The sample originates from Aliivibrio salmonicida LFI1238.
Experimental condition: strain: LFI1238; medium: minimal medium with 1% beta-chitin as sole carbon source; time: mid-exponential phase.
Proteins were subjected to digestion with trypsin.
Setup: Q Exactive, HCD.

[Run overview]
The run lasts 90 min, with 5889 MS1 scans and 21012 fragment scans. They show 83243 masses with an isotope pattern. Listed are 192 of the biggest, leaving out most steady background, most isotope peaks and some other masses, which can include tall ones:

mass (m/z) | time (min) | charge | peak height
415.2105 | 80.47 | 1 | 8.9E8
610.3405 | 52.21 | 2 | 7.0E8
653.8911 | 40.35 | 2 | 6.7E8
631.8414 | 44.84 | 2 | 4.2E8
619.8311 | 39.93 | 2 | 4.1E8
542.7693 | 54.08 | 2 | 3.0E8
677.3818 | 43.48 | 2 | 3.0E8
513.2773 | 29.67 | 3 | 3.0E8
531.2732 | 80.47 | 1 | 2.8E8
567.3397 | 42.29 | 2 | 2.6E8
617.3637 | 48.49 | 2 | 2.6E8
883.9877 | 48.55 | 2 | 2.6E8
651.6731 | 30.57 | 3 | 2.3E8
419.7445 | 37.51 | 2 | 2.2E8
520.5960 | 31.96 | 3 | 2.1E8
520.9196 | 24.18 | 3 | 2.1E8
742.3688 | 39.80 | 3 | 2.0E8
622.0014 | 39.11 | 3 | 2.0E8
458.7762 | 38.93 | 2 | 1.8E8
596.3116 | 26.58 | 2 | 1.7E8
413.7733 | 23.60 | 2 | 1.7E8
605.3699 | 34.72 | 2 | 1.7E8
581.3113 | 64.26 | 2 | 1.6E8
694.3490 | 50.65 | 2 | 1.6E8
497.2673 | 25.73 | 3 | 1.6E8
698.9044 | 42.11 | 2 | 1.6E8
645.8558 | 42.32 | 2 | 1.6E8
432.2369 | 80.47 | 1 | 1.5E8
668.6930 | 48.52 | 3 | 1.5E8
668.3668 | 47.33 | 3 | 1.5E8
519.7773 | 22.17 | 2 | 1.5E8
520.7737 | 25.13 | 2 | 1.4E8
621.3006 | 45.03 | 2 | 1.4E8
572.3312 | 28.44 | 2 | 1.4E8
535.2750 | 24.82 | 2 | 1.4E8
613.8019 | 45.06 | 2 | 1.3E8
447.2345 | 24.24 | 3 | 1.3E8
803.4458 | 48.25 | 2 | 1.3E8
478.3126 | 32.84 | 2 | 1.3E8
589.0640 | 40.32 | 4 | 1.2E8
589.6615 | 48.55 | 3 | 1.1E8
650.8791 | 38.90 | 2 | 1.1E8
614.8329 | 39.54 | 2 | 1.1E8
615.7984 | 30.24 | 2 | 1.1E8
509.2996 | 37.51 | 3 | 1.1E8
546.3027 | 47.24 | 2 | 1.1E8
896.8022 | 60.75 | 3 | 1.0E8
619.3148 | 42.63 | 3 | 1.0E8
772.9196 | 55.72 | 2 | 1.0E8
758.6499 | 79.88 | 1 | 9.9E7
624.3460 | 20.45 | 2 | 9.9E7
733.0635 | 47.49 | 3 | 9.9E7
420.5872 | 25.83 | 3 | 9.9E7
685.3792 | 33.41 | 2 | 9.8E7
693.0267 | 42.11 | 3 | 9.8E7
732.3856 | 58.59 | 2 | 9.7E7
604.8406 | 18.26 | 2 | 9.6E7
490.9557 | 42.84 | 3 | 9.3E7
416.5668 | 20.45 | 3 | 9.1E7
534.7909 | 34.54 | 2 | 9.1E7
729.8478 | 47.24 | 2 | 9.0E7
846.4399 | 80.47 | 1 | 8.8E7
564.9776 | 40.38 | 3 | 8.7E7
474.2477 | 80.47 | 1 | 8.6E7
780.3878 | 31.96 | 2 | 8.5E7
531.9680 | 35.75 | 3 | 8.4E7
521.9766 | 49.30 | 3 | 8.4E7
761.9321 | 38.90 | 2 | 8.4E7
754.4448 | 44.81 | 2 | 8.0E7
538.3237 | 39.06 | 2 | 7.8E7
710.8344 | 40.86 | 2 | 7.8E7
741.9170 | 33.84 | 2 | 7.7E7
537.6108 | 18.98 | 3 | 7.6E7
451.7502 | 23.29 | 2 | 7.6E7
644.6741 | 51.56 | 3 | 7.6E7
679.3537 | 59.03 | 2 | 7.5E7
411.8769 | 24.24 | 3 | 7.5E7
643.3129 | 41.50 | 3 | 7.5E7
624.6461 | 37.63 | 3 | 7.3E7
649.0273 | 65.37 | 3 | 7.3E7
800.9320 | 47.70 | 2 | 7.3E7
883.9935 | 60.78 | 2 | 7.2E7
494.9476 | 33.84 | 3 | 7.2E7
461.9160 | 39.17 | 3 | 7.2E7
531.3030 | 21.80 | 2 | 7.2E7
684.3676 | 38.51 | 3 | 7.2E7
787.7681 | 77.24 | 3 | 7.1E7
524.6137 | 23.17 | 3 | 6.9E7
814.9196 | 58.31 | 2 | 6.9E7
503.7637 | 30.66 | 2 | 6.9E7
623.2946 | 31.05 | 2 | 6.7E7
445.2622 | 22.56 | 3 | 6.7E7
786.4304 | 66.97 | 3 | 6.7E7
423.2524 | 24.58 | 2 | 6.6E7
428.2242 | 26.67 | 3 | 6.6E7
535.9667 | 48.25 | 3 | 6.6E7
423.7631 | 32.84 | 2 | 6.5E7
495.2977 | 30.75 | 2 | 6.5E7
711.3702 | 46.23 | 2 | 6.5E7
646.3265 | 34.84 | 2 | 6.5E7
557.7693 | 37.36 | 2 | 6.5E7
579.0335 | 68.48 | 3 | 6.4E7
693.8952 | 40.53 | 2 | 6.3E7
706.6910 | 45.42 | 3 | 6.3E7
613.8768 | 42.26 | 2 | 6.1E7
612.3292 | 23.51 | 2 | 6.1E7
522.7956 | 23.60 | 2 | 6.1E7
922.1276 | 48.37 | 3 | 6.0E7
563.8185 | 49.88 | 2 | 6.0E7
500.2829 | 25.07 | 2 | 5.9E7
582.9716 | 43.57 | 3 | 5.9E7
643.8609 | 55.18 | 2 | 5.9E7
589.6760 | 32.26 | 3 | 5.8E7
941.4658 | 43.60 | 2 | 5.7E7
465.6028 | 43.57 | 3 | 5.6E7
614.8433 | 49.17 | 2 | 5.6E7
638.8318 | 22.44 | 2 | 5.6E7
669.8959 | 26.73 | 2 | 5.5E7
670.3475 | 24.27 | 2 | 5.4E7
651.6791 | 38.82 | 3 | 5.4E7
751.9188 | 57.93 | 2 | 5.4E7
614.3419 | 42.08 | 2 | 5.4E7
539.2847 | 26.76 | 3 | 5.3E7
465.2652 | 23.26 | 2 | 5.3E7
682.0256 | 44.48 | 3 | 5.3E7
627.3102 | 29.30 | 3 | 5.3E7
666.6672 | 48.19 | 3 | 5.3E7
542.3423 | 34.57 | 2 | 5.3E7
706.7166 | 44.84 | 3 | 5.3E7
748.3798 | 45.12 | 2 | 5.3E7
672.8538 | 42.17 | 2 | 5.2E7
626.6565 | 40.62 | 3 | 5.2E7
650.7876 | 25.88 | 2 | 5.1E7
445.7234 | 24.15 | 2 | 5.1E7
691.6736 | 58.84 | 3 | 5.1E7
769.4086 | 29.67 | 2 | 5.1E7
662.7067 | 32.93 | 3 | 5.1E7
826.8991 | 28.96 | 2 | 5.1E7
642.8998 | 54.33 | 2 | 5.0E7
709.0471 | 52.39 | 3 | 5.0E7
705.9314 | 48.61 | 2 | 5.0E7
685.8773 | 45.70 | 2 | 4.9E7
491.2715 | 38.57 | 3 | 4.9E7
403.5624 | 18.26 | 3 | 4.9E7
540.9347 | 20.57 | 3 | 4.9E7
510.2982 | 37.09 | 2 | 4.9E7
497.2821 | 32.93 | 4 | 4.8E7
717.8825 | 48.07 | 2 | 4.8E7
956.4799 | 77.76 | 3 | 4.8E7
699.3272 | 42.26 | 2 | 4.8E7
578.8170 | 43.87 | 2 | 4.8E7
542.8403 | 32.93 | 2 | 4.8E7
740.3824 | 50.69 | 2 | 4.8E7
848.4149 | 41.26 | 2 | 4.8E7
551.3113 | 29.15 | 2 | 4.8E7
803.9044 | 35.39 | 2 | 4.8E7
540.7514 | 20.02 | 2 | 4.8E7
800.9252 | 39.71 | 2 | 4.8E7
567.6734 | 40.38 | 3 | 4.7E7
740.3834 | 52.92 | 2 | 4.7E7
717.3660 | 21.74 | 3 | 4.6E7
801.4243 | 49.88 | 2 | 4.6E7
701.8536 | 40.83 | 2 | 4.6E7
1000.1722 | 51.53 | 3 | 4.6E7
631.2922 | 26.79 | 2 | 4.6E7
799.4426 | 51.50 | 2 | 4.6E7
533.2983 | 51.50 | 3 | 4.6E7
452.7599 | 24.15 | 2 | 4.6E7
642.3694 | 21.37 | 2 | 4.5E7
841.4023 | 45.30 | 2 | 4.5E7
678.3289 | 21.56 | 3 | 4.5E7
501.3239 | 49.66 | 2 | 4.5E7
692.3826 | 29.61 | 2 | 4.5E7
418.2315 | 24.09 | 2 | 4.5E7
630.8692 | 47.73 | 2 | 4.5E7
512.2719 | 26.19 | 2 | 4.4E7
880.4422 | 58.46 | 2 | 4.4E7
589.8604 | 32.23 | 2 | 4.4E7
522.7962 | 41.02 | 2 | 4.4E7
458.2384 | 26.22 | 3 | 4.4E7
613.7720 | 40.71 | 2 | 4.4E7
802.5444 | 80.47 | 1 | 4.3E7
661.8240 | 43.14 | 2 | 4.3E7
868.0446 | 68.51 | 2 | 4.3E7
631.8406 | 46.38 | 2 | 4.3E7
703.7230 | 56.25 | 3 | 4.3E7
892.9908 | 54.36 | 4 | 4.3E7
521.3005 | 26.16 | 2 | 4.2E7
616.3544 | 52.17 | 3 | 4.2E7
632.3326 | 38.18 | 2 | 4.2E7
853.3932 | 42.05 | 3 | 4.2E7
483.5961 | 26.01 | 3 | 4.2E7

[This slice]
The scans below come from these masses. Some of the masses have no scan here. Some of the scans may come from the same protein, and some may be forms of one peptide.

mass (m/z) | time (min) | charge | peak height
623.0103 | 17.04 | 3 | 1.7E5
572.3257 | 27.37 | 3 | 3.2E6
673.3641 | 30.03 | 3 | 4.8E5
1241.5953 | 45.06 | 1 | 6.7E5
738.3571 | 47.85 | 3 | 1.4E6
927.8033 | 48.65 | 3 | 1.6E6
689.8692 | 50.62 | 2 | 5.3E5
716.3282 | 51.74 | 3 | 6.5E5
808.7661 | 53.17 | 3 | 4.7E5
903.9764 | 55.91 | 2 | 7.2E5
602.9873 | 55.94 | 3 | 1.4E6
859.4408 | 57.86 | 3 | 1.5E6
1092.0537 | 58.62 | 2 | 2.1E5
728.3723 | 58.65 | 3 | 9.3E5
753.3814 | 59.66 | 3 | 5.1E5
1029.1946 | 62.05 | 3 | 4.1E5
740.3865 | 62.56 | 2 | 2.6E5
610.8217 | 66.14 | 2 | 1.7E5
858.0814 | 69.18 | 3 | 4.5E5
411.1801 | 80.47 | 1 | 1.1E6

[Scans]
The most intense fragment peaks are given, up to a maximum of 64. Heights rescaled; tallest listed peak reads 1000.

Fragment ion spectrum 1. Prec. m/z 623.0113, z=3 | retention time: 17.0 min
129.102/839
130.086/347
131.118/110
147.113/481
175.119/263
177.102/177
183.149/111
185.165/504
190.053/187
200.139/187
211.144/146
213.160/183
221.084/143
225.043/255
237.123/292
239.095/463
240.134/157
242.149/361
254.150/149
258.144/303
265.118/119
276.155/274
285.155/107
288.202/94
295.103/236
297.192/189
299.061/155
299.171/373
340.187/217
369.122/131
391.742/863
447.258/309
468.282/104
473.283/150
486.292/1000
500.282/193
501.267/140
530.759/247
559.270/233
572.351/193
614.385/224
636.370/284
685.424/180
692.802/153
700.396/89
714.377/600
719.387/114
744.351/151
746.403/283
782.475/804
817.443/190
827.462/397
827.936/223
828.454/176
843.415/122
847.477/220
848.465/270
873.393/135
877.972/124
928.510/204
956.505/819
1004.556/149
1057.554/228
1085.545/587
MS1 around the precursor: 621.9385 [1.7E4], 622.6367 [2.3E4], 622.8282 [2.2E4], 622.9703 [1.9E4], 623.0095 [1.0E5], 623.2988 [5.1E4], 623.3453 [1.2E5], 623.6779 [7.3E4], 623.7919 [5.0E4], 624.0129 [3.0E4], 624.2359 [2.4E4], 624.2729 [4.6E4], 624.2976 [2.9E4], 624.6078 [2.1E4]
Identified fragments:
y1 +K 147.113
y2 +E 276.155
y4 +PL 486.292
y5 +K 614.385
y6 +A 685.424
y7 +P 782.475
y7++ 391.742
y14++ 827.936
b2 +IV 213.160
b6 714.377
b7 +L 827.462
b8 +E 956.505
b9 +E 1085.545
y1-H2O 129.102
y1-NH3 130.086
y2-H2O 258.144
y4-H2O 468.282
y8-H2O++ 447.258
a2 185.165
a8 928.510
a9 1057.554
PL-CO internal 183.149
AK internal 200.139
PL internal 211.144
PAK internal 297.192
PLE internal 340.187
PAKPLE internal 636.370
Suggested sequence: IVERSELEEPAKPLEK
How sure: 99%

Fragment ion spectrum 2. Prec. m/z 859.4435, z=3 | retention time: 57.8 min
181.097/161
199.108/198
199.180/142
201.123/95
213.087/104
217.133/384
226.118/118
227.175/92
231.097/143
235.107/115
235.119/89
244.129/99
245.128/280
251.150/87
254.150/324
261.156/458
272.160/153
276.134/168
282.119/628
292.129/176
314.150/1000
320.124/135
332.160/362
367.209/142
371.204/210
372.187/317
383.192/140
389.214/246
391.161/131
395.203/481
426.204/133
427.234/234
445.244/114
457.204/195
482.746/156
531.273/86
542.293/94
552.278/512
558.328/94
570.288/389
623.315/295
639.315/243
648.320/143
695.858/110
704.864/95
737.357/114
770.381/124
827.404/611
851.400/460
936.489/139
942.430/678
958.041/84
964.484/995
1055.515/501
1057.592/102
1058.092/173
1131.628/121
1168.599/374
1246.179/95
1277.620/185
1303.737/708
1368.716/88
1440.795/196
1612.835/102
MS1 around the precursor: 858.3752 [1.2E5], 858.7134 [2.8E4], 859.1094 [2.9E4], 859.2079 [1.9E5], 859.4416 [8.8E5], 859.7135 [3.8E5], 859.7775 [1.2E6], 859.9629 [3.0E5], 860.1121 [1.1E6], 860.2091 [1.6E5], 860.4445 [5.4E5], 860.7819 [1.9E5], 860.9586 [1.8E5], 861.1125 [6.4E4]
Identified fragments:
y2 +NK 261.156
y3 +Q 389.214
y4 +Y 552.278
y5 +A 623.315
y6 +F 770.381
y7 +G 827.404
y8 +D 942.430
y9 +L 1055.515
y10 +L 1168.599
y12 +SI 1368.716
y14 +PF 1612.835
b3 +SGH 282.119
b4 +I 395.203
b8 737.357
b9 +N 851.400
b9++ 426.204
b10 +L 964.484
b10++ 482.746
b11++ +P 531.273
b13++ +FS 648.320
b14++ +I 704.864
y2-NH3 244.129
y3-H2O 371.204
y3-NH3 372.187
b13-H2O 1277.620
b13-H2O++ 639.315
b14-H2O++ 695.858
a4 367.209
a10 936.489
IL-CO internal 199.180
SI internal 201.123
PF-CO internal 217.133
IL internal 227.175
FS internal 235.107
PF internal 245.128
HI internal 251.150
GFA internal 276.134
YQ internal 292.129
PFS-H2O internal 314.150
DGF internal 320.124
PFS internal 332.160
DGFA internal 391.161
LPFS internal 445.244
PSSAN internal 457.204
PFSIL internal 558.328
PSSANL internal 570.288
Suggested sequence: SGHIPSSANLPFSILLDGFAYQNK
How sure: 99%

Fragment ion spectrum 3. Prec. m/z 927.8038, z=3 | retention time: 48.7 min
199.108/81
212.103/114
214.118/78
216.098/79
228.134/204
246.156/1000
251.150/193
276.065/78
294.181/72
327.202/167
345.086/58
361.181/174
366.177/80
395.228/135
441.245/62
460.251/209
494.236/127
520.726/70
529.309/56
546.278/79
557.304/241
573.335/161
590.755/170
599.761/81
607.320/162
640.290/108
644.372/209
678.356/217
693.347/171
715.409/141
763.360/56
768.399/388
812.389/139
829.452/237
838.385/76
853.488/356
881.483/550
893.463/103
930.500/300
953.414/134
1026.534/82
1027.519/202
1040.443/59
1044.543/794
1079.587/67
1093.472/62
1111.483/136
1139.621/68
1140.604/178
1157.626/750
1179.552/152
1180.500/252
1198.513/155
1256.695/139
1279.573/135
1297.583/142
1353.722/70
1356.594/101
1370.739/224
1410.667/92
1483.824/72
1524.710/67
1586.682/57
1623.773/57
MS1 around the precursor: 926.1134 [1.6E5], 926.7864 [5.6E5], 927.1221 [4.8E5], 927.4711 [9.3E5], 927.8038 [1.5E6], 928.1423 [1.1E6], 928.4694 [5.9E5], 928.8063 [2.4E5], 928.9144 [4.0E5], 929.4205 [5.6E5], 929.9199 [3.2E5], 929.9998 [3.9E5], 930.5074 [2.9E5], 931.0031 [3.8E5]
Identified fragments:
y2 +AR 246.156
y3 +D 361.181
y4 +V 460.251
y5 +I 573.335
y6 +A 644.372
y7 +A 715.409
y8 +N 829.452
y9 +T 930.500
y10 +N 1044.543
y11 +I 1157.626
y12 +V 1256.695
y13 +N 1370.739
y14 +L 1483.824
b2 +LH 251.150
b3 +D 366.177
b4 +Q 494.236
b5 +L 607.320
b6 +A 678.356
b7 +C[Carbamidomethyl] 838.385
b8 +D 953.414
b9 +S 1040.443
b9++ 520.726
b10 +A 1111.483
b11 +S 1198.513
b11++ 599.761
b12 +V 1297.583
b13 +L 1410.667
b14 +N 1524.710
b15 +V 1623.773
b15++ 812.389
y10-H2O 1026.534
y10-NH3 1027.519
y11-H2O 1139.621
y11-NH3 1140.604
y13-NH3 1353.722
b10-H2O 1093.472
b11-H2O 1180.500
b11-H2O++ 590.755
b12-H2O 1279.573
b12-H2O++ 640.290
NV internal 214.118
NT internal 216.098
LN internal 228.134
C[Carbamidomethyl]D internal 276.065
VLN internal 327.202
NVIN internal 441.245
Suggested sequence: LHDQLAC[Carbamidomethyl]DSASVLNVINTNAAIVDAR as its M+1 isotope
How sure: 99%

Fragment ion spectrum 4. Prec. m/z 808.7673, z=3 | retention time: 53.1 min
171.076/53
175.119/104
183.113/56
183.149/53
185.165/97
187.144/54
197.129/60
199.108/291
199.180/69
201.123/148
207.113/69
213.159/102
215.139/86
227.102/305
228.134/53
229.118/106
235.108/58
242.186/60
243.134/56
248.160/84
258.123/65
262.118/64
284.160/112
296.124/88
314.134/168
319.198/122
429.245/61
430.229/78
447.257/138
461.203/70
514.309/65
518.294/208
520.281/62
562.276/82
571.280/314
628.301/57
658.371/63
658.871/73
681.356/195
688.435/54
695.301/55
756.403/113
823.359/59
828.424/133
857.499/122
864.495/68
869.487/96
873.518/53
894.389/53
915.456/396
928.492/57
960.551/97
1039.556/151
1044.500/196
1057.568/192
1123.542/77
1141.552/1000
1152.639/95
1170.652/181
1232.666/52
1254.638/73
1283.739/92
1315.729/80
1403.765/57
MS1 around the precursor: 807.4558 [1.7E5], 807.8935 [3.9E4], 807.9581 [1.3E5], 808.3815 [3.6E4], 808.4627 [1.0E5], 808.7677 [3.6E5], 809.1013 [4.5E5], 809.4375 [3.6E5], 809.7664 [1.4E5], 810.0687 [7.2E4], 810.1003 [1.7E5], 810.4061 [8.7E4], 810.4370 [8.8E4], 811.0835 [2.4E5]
Identified fragments:
y2 +TK 248.160
y3 +A 319.198
y4 +Q 447.257
y5 +A 518.294
y6 +Y 681.356
y7 +F 828.424
y8 +S 915.456
y9 +E 1044.500
y10 +P 1141.552
y10++ 571.280
y11 +L 1254.638
b2 +IK 242.186
b6 756.403
b7 +L 869.487
b9 +ST 1057.568
b10 +L 1170.652
b11 +L 1283.739
y4-H2O 429.245
y4-NH3 430.229
y10-H2O 1123.542
y10-H2O++ 562.276
b9-H2O 1039.556
b9-H2O++ 520.281
b10-H2O 1152.639
LS-H2O internal 183.113
TL-CO internal 187.144
TL-H2O internal 197.129
PE-CO internal 199.108
LS internal 201.123
SF-CO internal 207.113
TL internal 215.139
PE internal 227.102
SF internal 235.108
AW internal 258.123
PES-H2O internal 296.124
PES internal 314.134
PESF internal 461.203
PESFYA internal 695.301
Suggested sequence: IKAWEQLSTLLPESFYAQATK
How sure: 99%

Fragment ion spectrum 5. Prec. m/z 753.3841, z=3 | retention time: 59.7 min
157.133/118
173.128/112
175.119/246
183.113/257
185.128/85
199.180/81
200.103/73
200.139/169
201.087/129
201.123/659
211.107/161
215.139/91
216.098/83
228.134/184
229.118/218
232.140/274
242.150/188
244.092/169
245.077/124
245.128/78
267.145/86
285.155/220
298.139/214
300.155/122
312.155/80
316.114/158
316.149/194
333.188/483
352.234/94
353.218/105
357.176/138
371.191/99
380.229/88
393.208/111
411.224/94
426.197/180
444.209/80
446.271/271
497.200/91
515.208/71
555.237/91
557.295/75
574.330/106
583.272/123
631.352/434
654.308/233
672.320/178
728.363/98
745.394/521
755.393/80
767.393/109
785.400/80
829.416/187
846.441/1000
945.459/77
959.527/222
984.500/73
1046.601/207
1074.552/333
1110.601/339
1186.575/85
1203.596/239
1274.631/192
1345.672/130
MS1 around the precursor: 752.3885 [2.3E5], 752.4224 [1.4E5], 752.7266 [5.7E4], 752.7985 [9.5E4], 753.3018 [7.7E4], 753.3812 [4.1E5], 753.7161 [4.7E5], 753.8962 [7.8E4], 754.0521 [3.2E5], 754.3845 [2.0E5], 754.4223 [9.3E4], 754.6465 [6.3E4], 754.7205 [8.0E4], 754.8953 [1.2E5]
Identified fragments:
y1 +R 175.119
y2 +G 232.140
y3 +T 333.188
y4 +I 446.271
y5 +Q 574.330
y6 +G 631.352
y7 +N 745.394
y8 +T 846.441
y9 +I 959.527
y10 +D 1074.552
y11 +E 1203.596
y12 +A 1274.631
y13 +A 1345.672
b2 +EV 229.118
b3 +S 316.149
b7 672.320
b8 +I 785.400
b10 +QA 984.500
y7-NH3 728.363
y11-NH3 1186.575
b2-H2O 211.107
b3-H2O 298.139
b4-H2O 411.224
b6-H2O 583.272
b7-H2O 654.308
b8-H2O 767.393
a2 201.123
AI-CO internal 157.133
AI internal 185.128
QA internal 200.103
AE internal 201.087
IT internal 215.139
TN internal 216.098
IQ internal 242.150
DGA internal 244.092
ED internal 245.077
AED internal 316.114
LDGA internal 357.176
DITN internal 444.209
Suggested sequence: EVSLDGAIQAAEDITNGQITGR
How sure: 99%

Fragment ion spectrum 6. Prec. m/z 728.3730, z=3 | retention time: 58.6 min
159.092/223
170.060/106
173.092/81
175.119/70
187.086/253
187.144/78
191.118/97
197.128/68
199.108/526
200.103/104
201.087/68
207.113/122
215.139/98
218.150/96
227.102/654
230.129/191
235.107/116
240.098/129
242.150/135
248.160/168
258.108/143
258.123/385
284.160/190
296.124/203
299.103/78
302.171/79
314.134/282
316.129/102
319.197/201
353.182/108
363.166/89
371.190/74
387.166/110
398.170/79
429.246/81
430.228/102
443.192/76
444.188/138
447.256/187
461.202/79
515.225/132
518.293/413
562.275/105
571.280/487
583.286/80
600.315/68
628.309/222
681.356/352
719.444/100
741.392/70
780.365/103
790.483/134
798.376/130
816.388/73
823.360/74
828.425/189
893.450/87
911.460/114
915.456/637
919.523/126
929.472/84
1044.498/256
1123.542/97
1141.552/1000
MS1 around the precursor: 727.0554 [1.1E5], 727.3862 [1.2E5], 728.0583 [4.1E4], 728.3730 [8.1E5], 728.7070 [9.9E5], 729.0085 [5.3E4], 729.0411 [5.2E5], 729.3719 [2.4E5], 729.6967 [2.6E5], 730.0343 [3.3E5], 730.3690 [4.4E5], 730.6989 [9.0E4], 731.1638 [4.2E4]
Compared with scan 4, the neutral mass is about 241.18 Da lighter. The peaks in common include that scan's y4, y5, y6, y7, y8, y9, y10 and y10++. Shifted by that mass: that scan's b6 to 515.225 (b4 here), b7 to 628.309 (b5 here), b9 to 816.388 (b7 here), b10 to 929.472 (b8 here).
Identified fragments:
y2 +TK 248.160
y3 +A 319.197
y4 +Q 447.256
y5 +A 518.293
y6 +Y 681.356
y7 +F 828.425
y8 +S 915.456
y9 +E 1044.498
y10 +P 1141.552
y10++ 571.280
b2 +AW 258.123
b3 +E 387.166
b4 +Q 515.225
b5 +L 628.309
b7 +ST 816.388
b8 +L 929.472
y3-NH3 302.171
y4-H2O 429.246
y4-NH3 430.228
y10-H2O 1123.542
y10-H2O++ 562.275
b7-H2O 798.376
b8-H2O 911.460
a2 230.129
a5 600.315
AT internal 173.092
TL-CO internal 187.144
TL-H2O internal 197.128
PE-CO internal 199.108
AQ internal 200.103
SF-CO internal 207.113
TL internal 215.139
PE internal 227.102
SF internal 235.107
EQ-H2O internal 240.098
QL internal 242.150
EQ internal 258.108
PES-H2O internal 296.124
PES internal 314.134
WE internal 316.129
EQL-H2O internal 353.182
YAQ internal 363.166
EQL internal 371.190
SFY internal 398.170
WEQ internal 444.188
PESF internal 461.202
W immonium 159.092
Suggested sequence: AWEQLSTLLPESFYAQATK
How sure: 99%

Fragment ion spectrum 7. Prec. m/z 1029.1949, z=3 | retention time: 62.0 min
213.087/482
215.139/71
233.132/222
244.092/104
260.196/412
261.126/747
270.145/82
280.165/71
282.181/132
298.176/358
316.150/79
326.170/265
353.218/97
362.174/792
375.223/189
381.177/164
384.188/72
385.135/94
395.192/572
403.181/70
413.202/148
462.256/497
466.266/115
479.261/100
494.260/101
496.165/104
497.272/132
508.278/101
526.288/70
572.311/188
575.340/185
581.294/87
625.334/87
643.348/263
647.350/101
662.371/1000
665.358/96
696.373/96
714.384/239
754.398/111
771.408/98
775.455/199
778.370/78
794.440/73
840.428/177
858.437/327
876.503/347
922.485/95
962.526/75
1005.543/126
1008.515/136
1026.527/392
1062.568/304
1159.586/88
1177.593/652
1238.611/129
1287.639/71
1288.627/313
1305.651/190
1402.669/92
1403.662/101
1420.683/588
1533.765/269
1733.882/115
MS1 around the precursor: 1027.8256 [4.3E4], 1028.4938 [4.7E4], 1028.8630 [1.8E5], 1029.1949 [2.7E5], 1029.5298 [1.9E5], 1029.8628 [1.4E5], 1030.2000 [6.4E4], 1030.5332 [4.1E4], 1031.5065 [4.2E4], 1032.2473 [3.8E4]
Identified fragments: none made
Suggested sequence: none found

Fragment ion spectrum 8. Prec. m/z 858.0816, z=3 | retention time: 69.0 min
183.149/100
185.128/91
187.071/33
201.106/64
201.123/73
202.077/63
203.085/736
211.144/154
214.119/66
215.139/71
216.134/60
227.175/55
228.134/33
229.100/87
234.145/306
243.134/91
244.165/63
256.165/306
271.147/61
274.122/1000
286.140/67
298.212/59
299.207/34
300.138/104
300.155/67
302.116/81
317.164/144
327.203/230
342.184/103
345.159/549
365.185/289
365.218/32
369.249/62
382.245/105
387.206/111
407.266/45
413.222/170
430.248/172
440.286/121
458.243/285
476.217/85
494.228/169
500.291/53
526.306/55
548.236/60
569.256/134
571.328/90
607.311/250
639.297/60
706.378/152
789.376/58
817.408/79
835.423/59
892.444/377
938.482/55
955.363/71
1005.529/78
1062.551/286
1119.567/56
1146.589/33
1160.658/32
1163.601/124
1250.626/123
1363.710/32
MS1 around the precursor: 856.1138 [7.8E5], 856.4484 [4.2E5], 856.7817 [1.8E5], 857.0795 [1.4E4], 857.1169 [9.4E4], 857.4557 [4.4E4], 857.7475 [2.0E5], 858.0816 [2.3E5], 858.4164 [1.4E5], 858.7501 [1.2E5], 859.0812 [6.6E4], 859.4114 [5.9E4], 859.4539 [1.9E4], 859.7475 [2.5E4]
Identified fragments: none made
Suggested sequence: unassigned

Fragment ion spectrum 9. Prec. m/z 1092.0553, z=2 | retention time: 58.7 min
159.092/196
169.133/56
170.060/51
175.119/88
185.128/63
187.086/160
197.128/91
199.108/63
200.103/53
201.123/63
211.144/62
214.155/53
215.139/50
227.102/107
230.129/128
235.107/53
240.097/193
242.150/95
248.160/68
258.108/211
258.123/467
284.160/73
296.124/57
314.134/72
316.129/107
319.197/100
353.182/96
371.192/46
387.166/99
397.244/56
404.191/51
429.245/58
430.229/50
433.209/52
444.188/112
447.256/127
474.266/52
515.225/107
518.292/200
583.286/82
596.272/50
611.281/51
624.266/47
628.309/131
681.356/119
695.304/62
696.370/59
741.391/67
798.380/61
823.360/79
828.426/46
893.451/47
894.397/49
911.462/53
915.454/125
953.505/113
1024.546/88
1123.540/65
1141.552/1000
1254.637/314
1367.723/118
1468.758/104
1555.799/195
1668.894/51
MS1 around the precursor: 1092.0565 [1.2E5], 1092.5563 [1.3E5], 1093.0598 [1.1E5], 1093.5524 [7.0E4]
The same neutral mass as scan 6, at another charge and at about the same time. Shared peaks include scan 6's y2, y3, y4, y5, y6, y7, y8 and y10.
Identified fragments:
y2 +TK 248.160
y3 +A 319.197
y4 +Q 447.256
y5 +A 518.292
y6 +Y 681.356
y7 +F 828.426
y8 +S 915.454
y10 +PE 1141.552
y11 +L 1254.637
y12 +L 1367.723
y13 +T 1468.758
y14 +S 1555.799
y15 +L 1668.894
b2 +AW 258.123
b3 +E 387.166
b4 +Q 515.225
b5 +L 628.309
y4-H2O 429.245
y4-NH3 430.229
y10-H2O 1123.540
b5-NH3 611.281
b7-H2O 798.380
b8-H2O 911.462
b9-H2O 1024.546
a2 230.129
TL-H2O internal 197.128
PE-CO internal 199.108
AQ internal 200.103
LS internal 201.123
LP internal 211.144
QL-CO internal 214.155
TL internal 215.139
PE internal 227.102
SF internal 235.107
EQ-H2O internal 240.097
QL internal 242.150
EQ internal 258.108
PES-H2O internal 296.124
PES internal 314.134
WE internal 316.129
EQL-H2O internal 353.182
EQL internal 371.192
WEQ internal 444.188
PESFY internal 624.266
PESFYA internal 695.304
W immonium 159.092
Suggested sequence: AWEQLSTLLPESFYAQATK
How sure: 99%

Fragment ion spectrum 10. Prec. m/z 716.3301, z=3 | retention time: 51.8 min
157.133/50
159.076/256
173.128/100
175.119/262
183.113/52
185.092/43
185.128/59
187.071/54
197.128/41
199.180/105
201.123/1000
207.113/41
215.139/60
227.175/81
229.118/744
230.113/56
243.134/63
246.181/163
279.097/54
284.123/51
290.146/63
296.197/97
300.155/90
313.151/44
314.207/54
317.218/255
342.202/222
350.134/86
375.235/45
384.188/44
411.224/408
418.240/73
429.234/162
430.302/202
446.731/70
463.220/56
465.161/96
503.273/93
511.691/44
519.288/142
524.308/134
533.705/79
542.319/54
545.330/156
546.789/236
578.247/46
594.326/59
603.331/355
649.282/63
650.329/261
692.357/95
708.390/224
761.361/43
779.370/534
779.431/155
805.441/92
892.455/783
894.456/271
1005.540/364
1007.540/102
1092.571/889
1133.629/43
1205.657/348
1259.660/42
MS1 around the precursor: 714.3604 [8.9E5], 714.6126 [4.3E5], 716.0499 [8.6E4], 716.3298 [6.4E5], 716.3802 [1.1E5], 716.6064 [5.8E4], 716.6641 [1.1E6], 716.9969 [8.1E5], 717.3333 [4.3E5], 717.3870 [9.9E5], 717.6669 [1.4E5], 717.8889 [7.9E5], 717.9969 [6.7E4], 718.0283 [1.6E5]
Identified fragments: none made
Suggested sequence: no peptide assigned

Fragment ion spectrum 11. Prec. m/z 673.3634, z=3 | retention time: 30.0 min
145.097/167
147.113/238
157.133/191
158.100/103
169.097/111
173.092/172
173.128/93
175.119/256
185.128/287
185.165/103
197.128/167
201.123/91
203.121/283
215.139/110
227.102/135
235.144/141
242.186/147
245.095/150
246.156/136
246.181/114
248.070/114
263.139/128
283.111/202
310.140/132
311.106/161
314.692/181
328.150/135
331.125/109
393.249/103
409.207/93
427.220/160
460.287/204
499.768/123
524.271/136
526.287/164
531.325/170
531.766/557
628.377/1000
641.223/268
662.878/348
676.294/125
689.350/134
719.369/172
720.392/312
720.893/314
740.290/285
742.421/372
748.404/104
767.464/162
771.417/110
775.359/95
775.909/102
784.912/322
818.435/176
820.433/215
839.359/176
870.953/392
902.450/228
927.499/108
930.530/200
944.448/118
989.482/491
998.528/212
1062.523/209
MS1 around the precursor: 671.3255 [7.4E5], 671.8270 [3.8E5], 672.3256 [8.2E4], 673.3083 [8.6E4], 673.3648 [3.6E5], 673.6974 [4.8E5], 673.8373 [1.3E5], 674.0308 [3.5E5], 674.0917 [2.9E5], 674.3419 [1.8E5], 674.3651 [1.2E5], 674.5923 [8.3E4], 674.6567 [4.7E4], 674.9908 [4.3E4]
Identified fragments:
y1 +R 175.119
y2 +A 246.156
y4 +TL 460.287
y5 +A 531.325
y6 +P 628.377
y6++ 314.692
y7 +N 742.421
y8 +C[Carbamidomethyl] 902.450
y9 +S 989.482
y14++ 775.909
b2 +LK 242.186
b7 767.464
b8 +Y 930.530
PET-H2O internal 310.140
PET internal 328.150
PETV internal 427.220
PETVV internal 526.287
PETVVY internal 689.350
Suggested sequence: LKPETVVYVSC[Carbamidomethyl]NPATLAR
How sure: 99%

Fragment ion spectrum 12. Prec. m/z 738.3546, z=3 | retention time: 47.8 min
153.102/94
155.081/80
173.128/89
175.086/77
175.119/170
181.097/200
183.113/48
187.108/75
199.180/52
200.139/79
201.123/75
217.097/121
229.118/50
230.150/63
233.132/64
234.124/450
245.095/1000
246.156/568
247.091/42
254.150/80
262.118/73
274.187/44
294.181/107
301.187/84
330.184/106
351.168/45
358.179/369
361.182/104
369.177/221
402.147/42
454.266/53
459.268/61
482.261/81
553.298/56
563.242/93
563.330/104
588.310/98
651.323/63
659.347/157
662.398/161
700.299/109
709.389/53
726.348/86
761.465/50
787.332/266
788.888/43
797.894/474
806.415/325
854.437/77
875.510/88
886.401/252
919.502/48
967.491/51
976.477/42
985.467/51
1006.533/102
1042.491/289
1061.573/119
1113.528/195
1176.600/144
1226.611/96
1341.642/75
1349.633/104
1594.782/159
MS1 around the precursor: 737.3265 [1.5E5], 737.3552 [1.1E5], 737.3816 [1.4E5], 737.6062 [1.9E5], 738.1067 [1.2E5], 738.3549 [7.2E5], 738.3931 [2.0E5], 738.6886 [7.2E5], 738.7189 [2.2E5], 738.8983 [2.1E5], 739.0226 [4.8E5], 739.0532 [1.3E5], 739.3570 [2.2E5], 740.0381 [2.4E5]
Identified fragments:
y1 +R 175.119
y2 +A 246.156
y3 +D 361.182
y3++ 181.097
y5 +SD 563.242
y6 +H 700.299
y7 +S 787.332
y8 +V 886.401
y9 +V 985.467
y10 +G 1042.491
y11 +A 1113.528
y12 +L 1226.611
y13 +D 1341.642
y16 +PGV 1594.782
y16++ 797.894
y17++ +I 854.437
y19++ +PM[Oxidation] 976.477
y19+++ 651.323
b2 +NF 262.118
y16-H2O++ 788.888
b2-NH3 245.095
a2 234.124
PG internal 155.081
VS internal 187.108
DL-CO internal 201.123
DL internal 229.118
PGV internal 254.150
PM[Oxidation]I internal 358.179
PGVD internal 369.177
PGVDL internal 482.261
PGVDLA internal 553.298
Suggested sequence: NFPM[Oxidation]IPGVDLAGVVSHSDDAR
How sure: 90%

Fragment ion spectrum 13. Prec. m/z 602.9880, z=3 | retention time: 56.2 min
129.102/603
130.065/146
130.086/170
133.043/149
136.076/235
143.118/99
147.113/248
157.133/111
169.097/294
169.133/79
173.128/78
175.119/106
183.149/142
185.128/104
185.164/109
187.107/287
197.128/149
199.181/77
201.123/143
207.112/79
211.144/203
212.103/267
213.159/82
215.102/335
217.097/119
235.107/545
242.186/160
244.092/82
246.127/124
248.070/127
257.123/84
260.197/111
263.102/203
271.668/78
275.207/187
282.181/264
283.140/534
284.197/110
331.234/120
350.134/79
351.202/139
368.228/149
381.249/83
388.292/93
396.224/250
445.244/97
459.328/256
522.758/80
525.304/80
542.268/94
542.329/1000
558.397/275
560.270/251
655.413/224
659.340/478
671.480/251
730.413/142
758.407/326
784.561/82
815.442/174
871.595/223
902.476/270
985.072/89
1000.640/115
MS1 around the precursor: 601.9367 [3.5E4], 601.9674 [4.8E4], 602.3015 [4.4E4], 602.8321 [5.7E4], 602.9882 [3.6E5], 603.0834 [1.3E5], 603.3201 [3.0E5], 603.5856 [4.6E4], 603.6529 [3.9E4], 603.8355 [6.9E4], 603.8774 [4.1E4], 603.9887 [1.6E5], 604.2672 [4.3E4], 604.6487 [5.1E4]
Identified fragments:
y1 +K 147.113
y2 +I 260.197
y3 +A 331.234
y5 +PN 542.329
y5++ 271.668
y6 +L 655.413
y7 +C[Carbamidomethyl] 815.442
y8 +S 902.476
b2 +VP 197.128
b4 +LA 381.249
b6 +YD 659.340
b7 +V 758.407
y1-H2O 129.102
y1-NH3 130.086
y2-H2O 242.186
y5-NH3 525.304
a2 169.133
a7 730.413
PLA internal 282.181
PNA internal 283.140
AYD internal 350.134
LPNA internal 396.224
PLAY internal 445.244
PLAYD internal 560.270
C(cam) immonium 133.043
Y immonium 136.076
Suggested sequence: VPLAYDVFSC[Carbamidomethyl]LPNAIK
How sure: 99%

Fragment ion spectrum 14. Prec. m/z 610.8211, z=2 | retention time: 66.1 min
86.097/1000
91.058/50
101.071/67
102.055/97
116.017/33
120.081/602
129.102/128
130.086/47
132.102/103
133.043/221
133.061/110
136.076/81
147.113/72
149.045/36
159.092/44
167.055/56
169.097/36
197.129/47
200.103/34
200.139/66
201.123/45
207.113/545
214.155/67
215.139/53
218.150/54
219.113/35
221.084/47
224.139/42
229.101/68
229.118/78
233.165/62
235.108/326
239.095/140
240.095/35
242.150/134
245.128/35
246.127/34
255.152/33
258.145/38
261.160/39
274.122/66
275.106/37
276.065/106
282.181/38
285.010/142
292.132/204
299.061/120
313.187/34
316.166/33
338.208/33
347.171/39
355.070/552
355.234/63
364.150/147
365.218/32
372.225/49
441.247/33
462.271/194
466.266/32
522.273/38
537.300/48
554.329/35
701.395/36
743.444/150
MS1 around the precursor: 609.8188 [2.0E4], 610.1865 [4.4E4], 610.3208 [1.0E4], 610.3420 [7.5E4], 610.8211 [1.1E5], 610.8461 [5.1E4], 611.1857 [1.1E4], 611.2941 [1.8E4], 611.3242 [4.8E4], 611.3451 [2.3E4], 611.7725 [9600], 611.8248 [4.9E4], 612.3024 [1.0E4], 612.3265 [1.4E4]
Identified fragments:
y1 +I 132.102
y2 +C[Carbamidomethyl] 292.132
b2 +QL 242.150
b3 +I 355.234
b5 +QA 554.329
b6 +F 701.395
y2-H2O 274.122
b2-H2O 224.139
b3-NH3 338.208
b4-NH3 466.266
b5-NH3 537.300
a1 101.071
a2 214.155
IQA internal 313.187
QAF internal 347.171
L/I immonium 86.097
F immonium 120.081
C(cam) immonium 133.043
Suggested sequence: QLIQAFLDC[Carbamidomethyl]I
How sure: 99%
Likely interfering peptide: SFELPALPFAK [z=2] - y1 147.113, y2 218.150, b2 235.108, b3 364.150, y3 365.218, y4 462.271, y7 743.444

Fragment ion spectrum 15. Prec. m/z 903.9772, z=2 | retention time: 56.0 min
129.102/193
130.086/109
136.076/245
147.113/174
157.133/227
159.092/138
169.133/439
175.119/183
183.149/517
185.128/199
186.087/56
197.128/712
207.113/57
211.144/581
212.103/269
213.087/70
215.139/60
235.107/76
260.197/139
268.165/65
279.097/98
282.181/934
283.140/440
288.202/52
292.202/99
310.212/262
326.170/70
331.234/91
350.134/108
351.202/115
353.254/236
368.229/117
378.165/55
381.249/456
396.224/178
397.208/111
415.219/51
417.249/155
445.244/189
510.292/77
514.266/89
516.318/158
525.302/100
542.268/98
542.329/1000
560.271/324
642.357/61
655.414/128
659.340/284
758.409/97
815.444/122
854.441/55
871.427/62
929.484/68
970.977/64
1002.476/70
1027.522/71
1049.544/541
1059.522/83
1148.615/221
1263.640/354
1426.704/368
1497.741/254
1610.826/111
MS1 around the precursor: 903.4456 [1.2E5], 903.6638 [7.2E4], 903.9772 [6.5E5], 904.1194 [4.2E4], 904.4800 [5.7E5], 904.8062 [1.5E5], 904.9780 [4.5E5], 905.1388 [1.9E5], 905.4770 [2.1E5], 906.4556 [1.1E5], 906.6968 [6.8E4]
The same neutral mass as scan 13, in a different charge state and at about the same time. The peaks in common include scan 13's b6, b7, y1, y2, y3, y5, y6 and y7.
Identified fragments:
y1 +K 147.113
y2 +I 260.197
y3 +A 331.234
y5 +PN 542.329
y6 +L 655.414
y7 +C[Carbamidomethyl] 815.444
y9 +FS 1049.544
y10 +V 1148.615
y11 +D 1263.640
y12 +Y 1426.704
y13 +A 1497.741
y14 +L 1610.826
y15++ +P 854.441
b2 +VP 197.128
b3 +L 310.212
b4 +A 381.249
b6 +YD 659.340
b7 +V 758.409
y1-H2O 129.102
y1-NH3 130.086
y5-NH3 525.302
b3-H2O 292.202
a2 169.133
a4 353.254
LA-CO internal 157.133
PL-CO internal 183.149
LA internal 185.128
NA internal 186.087
AY-CO internal 207.113
PL internal 211.144
PN internal 212.103
AY internal 235.107
YD internal 279.097
PLA internal 282.181
PNA internal 283.140
AYD internal 350.134
YDV internal 378.165
LPNA internal 396.224
PLAY internal 445.244
PLAYD internal 560.271
Y immonium 136.076
Suggested sequence: VPLAYDVFSC[Carbamidomethyl]LPNAIK
How sure: 99%

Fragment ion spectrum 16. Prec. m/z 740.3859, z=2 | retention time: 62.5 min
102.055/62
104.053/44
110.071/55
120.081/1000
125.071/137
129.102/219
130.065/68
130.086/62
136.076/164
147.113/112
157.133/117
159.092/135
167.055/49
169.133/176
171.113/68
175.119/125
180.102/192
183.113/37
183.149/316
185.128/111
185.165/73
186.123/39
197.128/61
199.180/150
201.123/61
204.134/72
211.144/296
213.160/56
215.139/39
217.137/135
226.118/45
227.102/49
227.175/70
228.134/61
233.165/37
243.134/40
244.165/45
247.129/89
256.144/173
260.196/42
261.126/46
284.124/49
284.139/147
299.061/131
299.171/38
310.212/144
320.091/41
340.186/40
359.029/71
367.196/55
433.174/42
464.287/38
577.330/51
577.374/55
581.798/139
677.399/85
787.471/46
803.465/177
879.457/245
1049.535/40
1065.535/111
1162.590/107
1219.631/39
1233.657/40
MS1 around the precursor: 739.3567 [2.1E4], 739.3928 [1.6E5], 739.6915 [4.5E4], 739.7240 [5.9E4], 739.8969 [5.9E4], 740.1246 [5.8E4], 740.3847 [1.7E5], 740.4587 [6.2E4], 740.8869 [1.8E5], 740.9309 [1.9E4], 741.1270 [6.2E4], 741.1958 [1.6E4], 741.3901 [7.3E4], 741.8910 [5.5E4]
Identified fragments:
y1 +R 175.119
y5 677.399
y7 +SD 879.457
y8 +W 1065.535
y9 +P 1162.590
y9++ 581.798
b2 +IG 171.113
E immonium 102.055
F immonium 120.081
W immonium 159.092
Suggested sequence: IGFPWSDFLIER
How sure: 99%

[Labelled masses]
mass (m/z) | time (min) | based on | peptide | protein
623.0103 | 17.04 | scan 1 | IVERSELEEPAKPLEK | Zinc-binding alcohol dehydrogenase (B6EGU0)
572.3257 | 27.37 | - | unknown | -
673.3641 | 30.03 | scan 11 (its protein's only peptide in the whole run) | LKPETVVYVSC[Carbamidomethyl]NPATLAR | rlmD (rests on one peptide)
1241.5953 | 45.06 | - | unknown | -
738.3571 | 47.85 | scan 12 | NFPM[Oxidation]IPGVDLAGVVSHSDDAR | Zinc-binding alcohol dehydrogenase (B6EGU0)
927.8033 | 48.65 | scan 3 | LHDQLAC[Carbamidomethyl]DSASVLNVINTNAAIVDAR as its M+1 isotope | Sulfurtransferase (Rhodanese-like protein) (B6EKT3)
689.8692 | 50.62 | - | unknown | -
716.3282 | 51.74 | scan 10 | unknown | -
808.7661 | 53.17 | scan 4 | IKAWEQLSTLLPESFYAQATK | Zinc-binding alcohol dehydrogenase (B6EGU0)
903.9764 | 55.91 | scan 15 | VPLAYDVFSC[Carbamidomethyl]LPNAIK | Sulfurtransferase (Rhodanese-like protein) (B6EKT3)
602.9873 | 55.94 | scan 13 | VPLAYDVFSC[Carbamidomethyl]LPNAIK | Sulfurtransferase (Rhodanese-like protein) (B6EKT3)
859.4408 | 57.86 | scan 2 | SGHIPSSANLPFSILLDGFAYQNK | Sulfurtransferase (Rhodanese-like protein) (B6EKT3)
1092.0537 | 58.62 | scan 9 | AWEQLSTLLPESFYAQATK | Zinc-binding alcohol dehydrogenase (B6EGU0)
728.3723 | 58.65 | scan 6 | AWEQLSTLLPESFYAQATK | Zinc-binding alcohol dehydrogenase (B6EGU0)
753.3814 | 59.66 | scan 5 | EVSLDGAIQAAEDITNGQITGR | Zinc-binding alcohol dehydrogenase (B6EGU0)
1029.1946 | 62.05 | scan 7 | unknown | -
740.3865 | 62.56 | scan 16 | IGFPWSDFLIER | Histone deacetylase domain-containing protein (B6ESQ7)
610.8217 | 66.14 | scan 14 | QLIQAFLDC[Carbamidomethyl]I | Histone deacetylase domain-containing protein (B6ESQ7)
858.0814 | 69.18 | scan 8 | unknown | -
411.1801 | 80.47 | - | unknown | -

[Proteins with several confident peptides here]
- Scans 1, 4, 5, 6, 9 and 12: 5 peptides of Zinc-binding alcohol dehydrogenase (VSAL_I2972, B6EGU0). These scans cover residues 57-77, 197-212 and 279-321 of its 326 residues.
- Scans 2, 3, 13 and 15: 3 peptides of Sulfurtransferase (Rhodanese-like protein) (VSAL_I1421, B6EKT3). These scans cover residues 34-49, 148-173 and 191-214 of its 276 residues.
- Scans 14 and 16: 2 peptides of Histone deacetylase domain-containing protein (VSAL_II0998, B6ESQ7). These scans cover residues 80-91 and 291-300 of its 300 residues.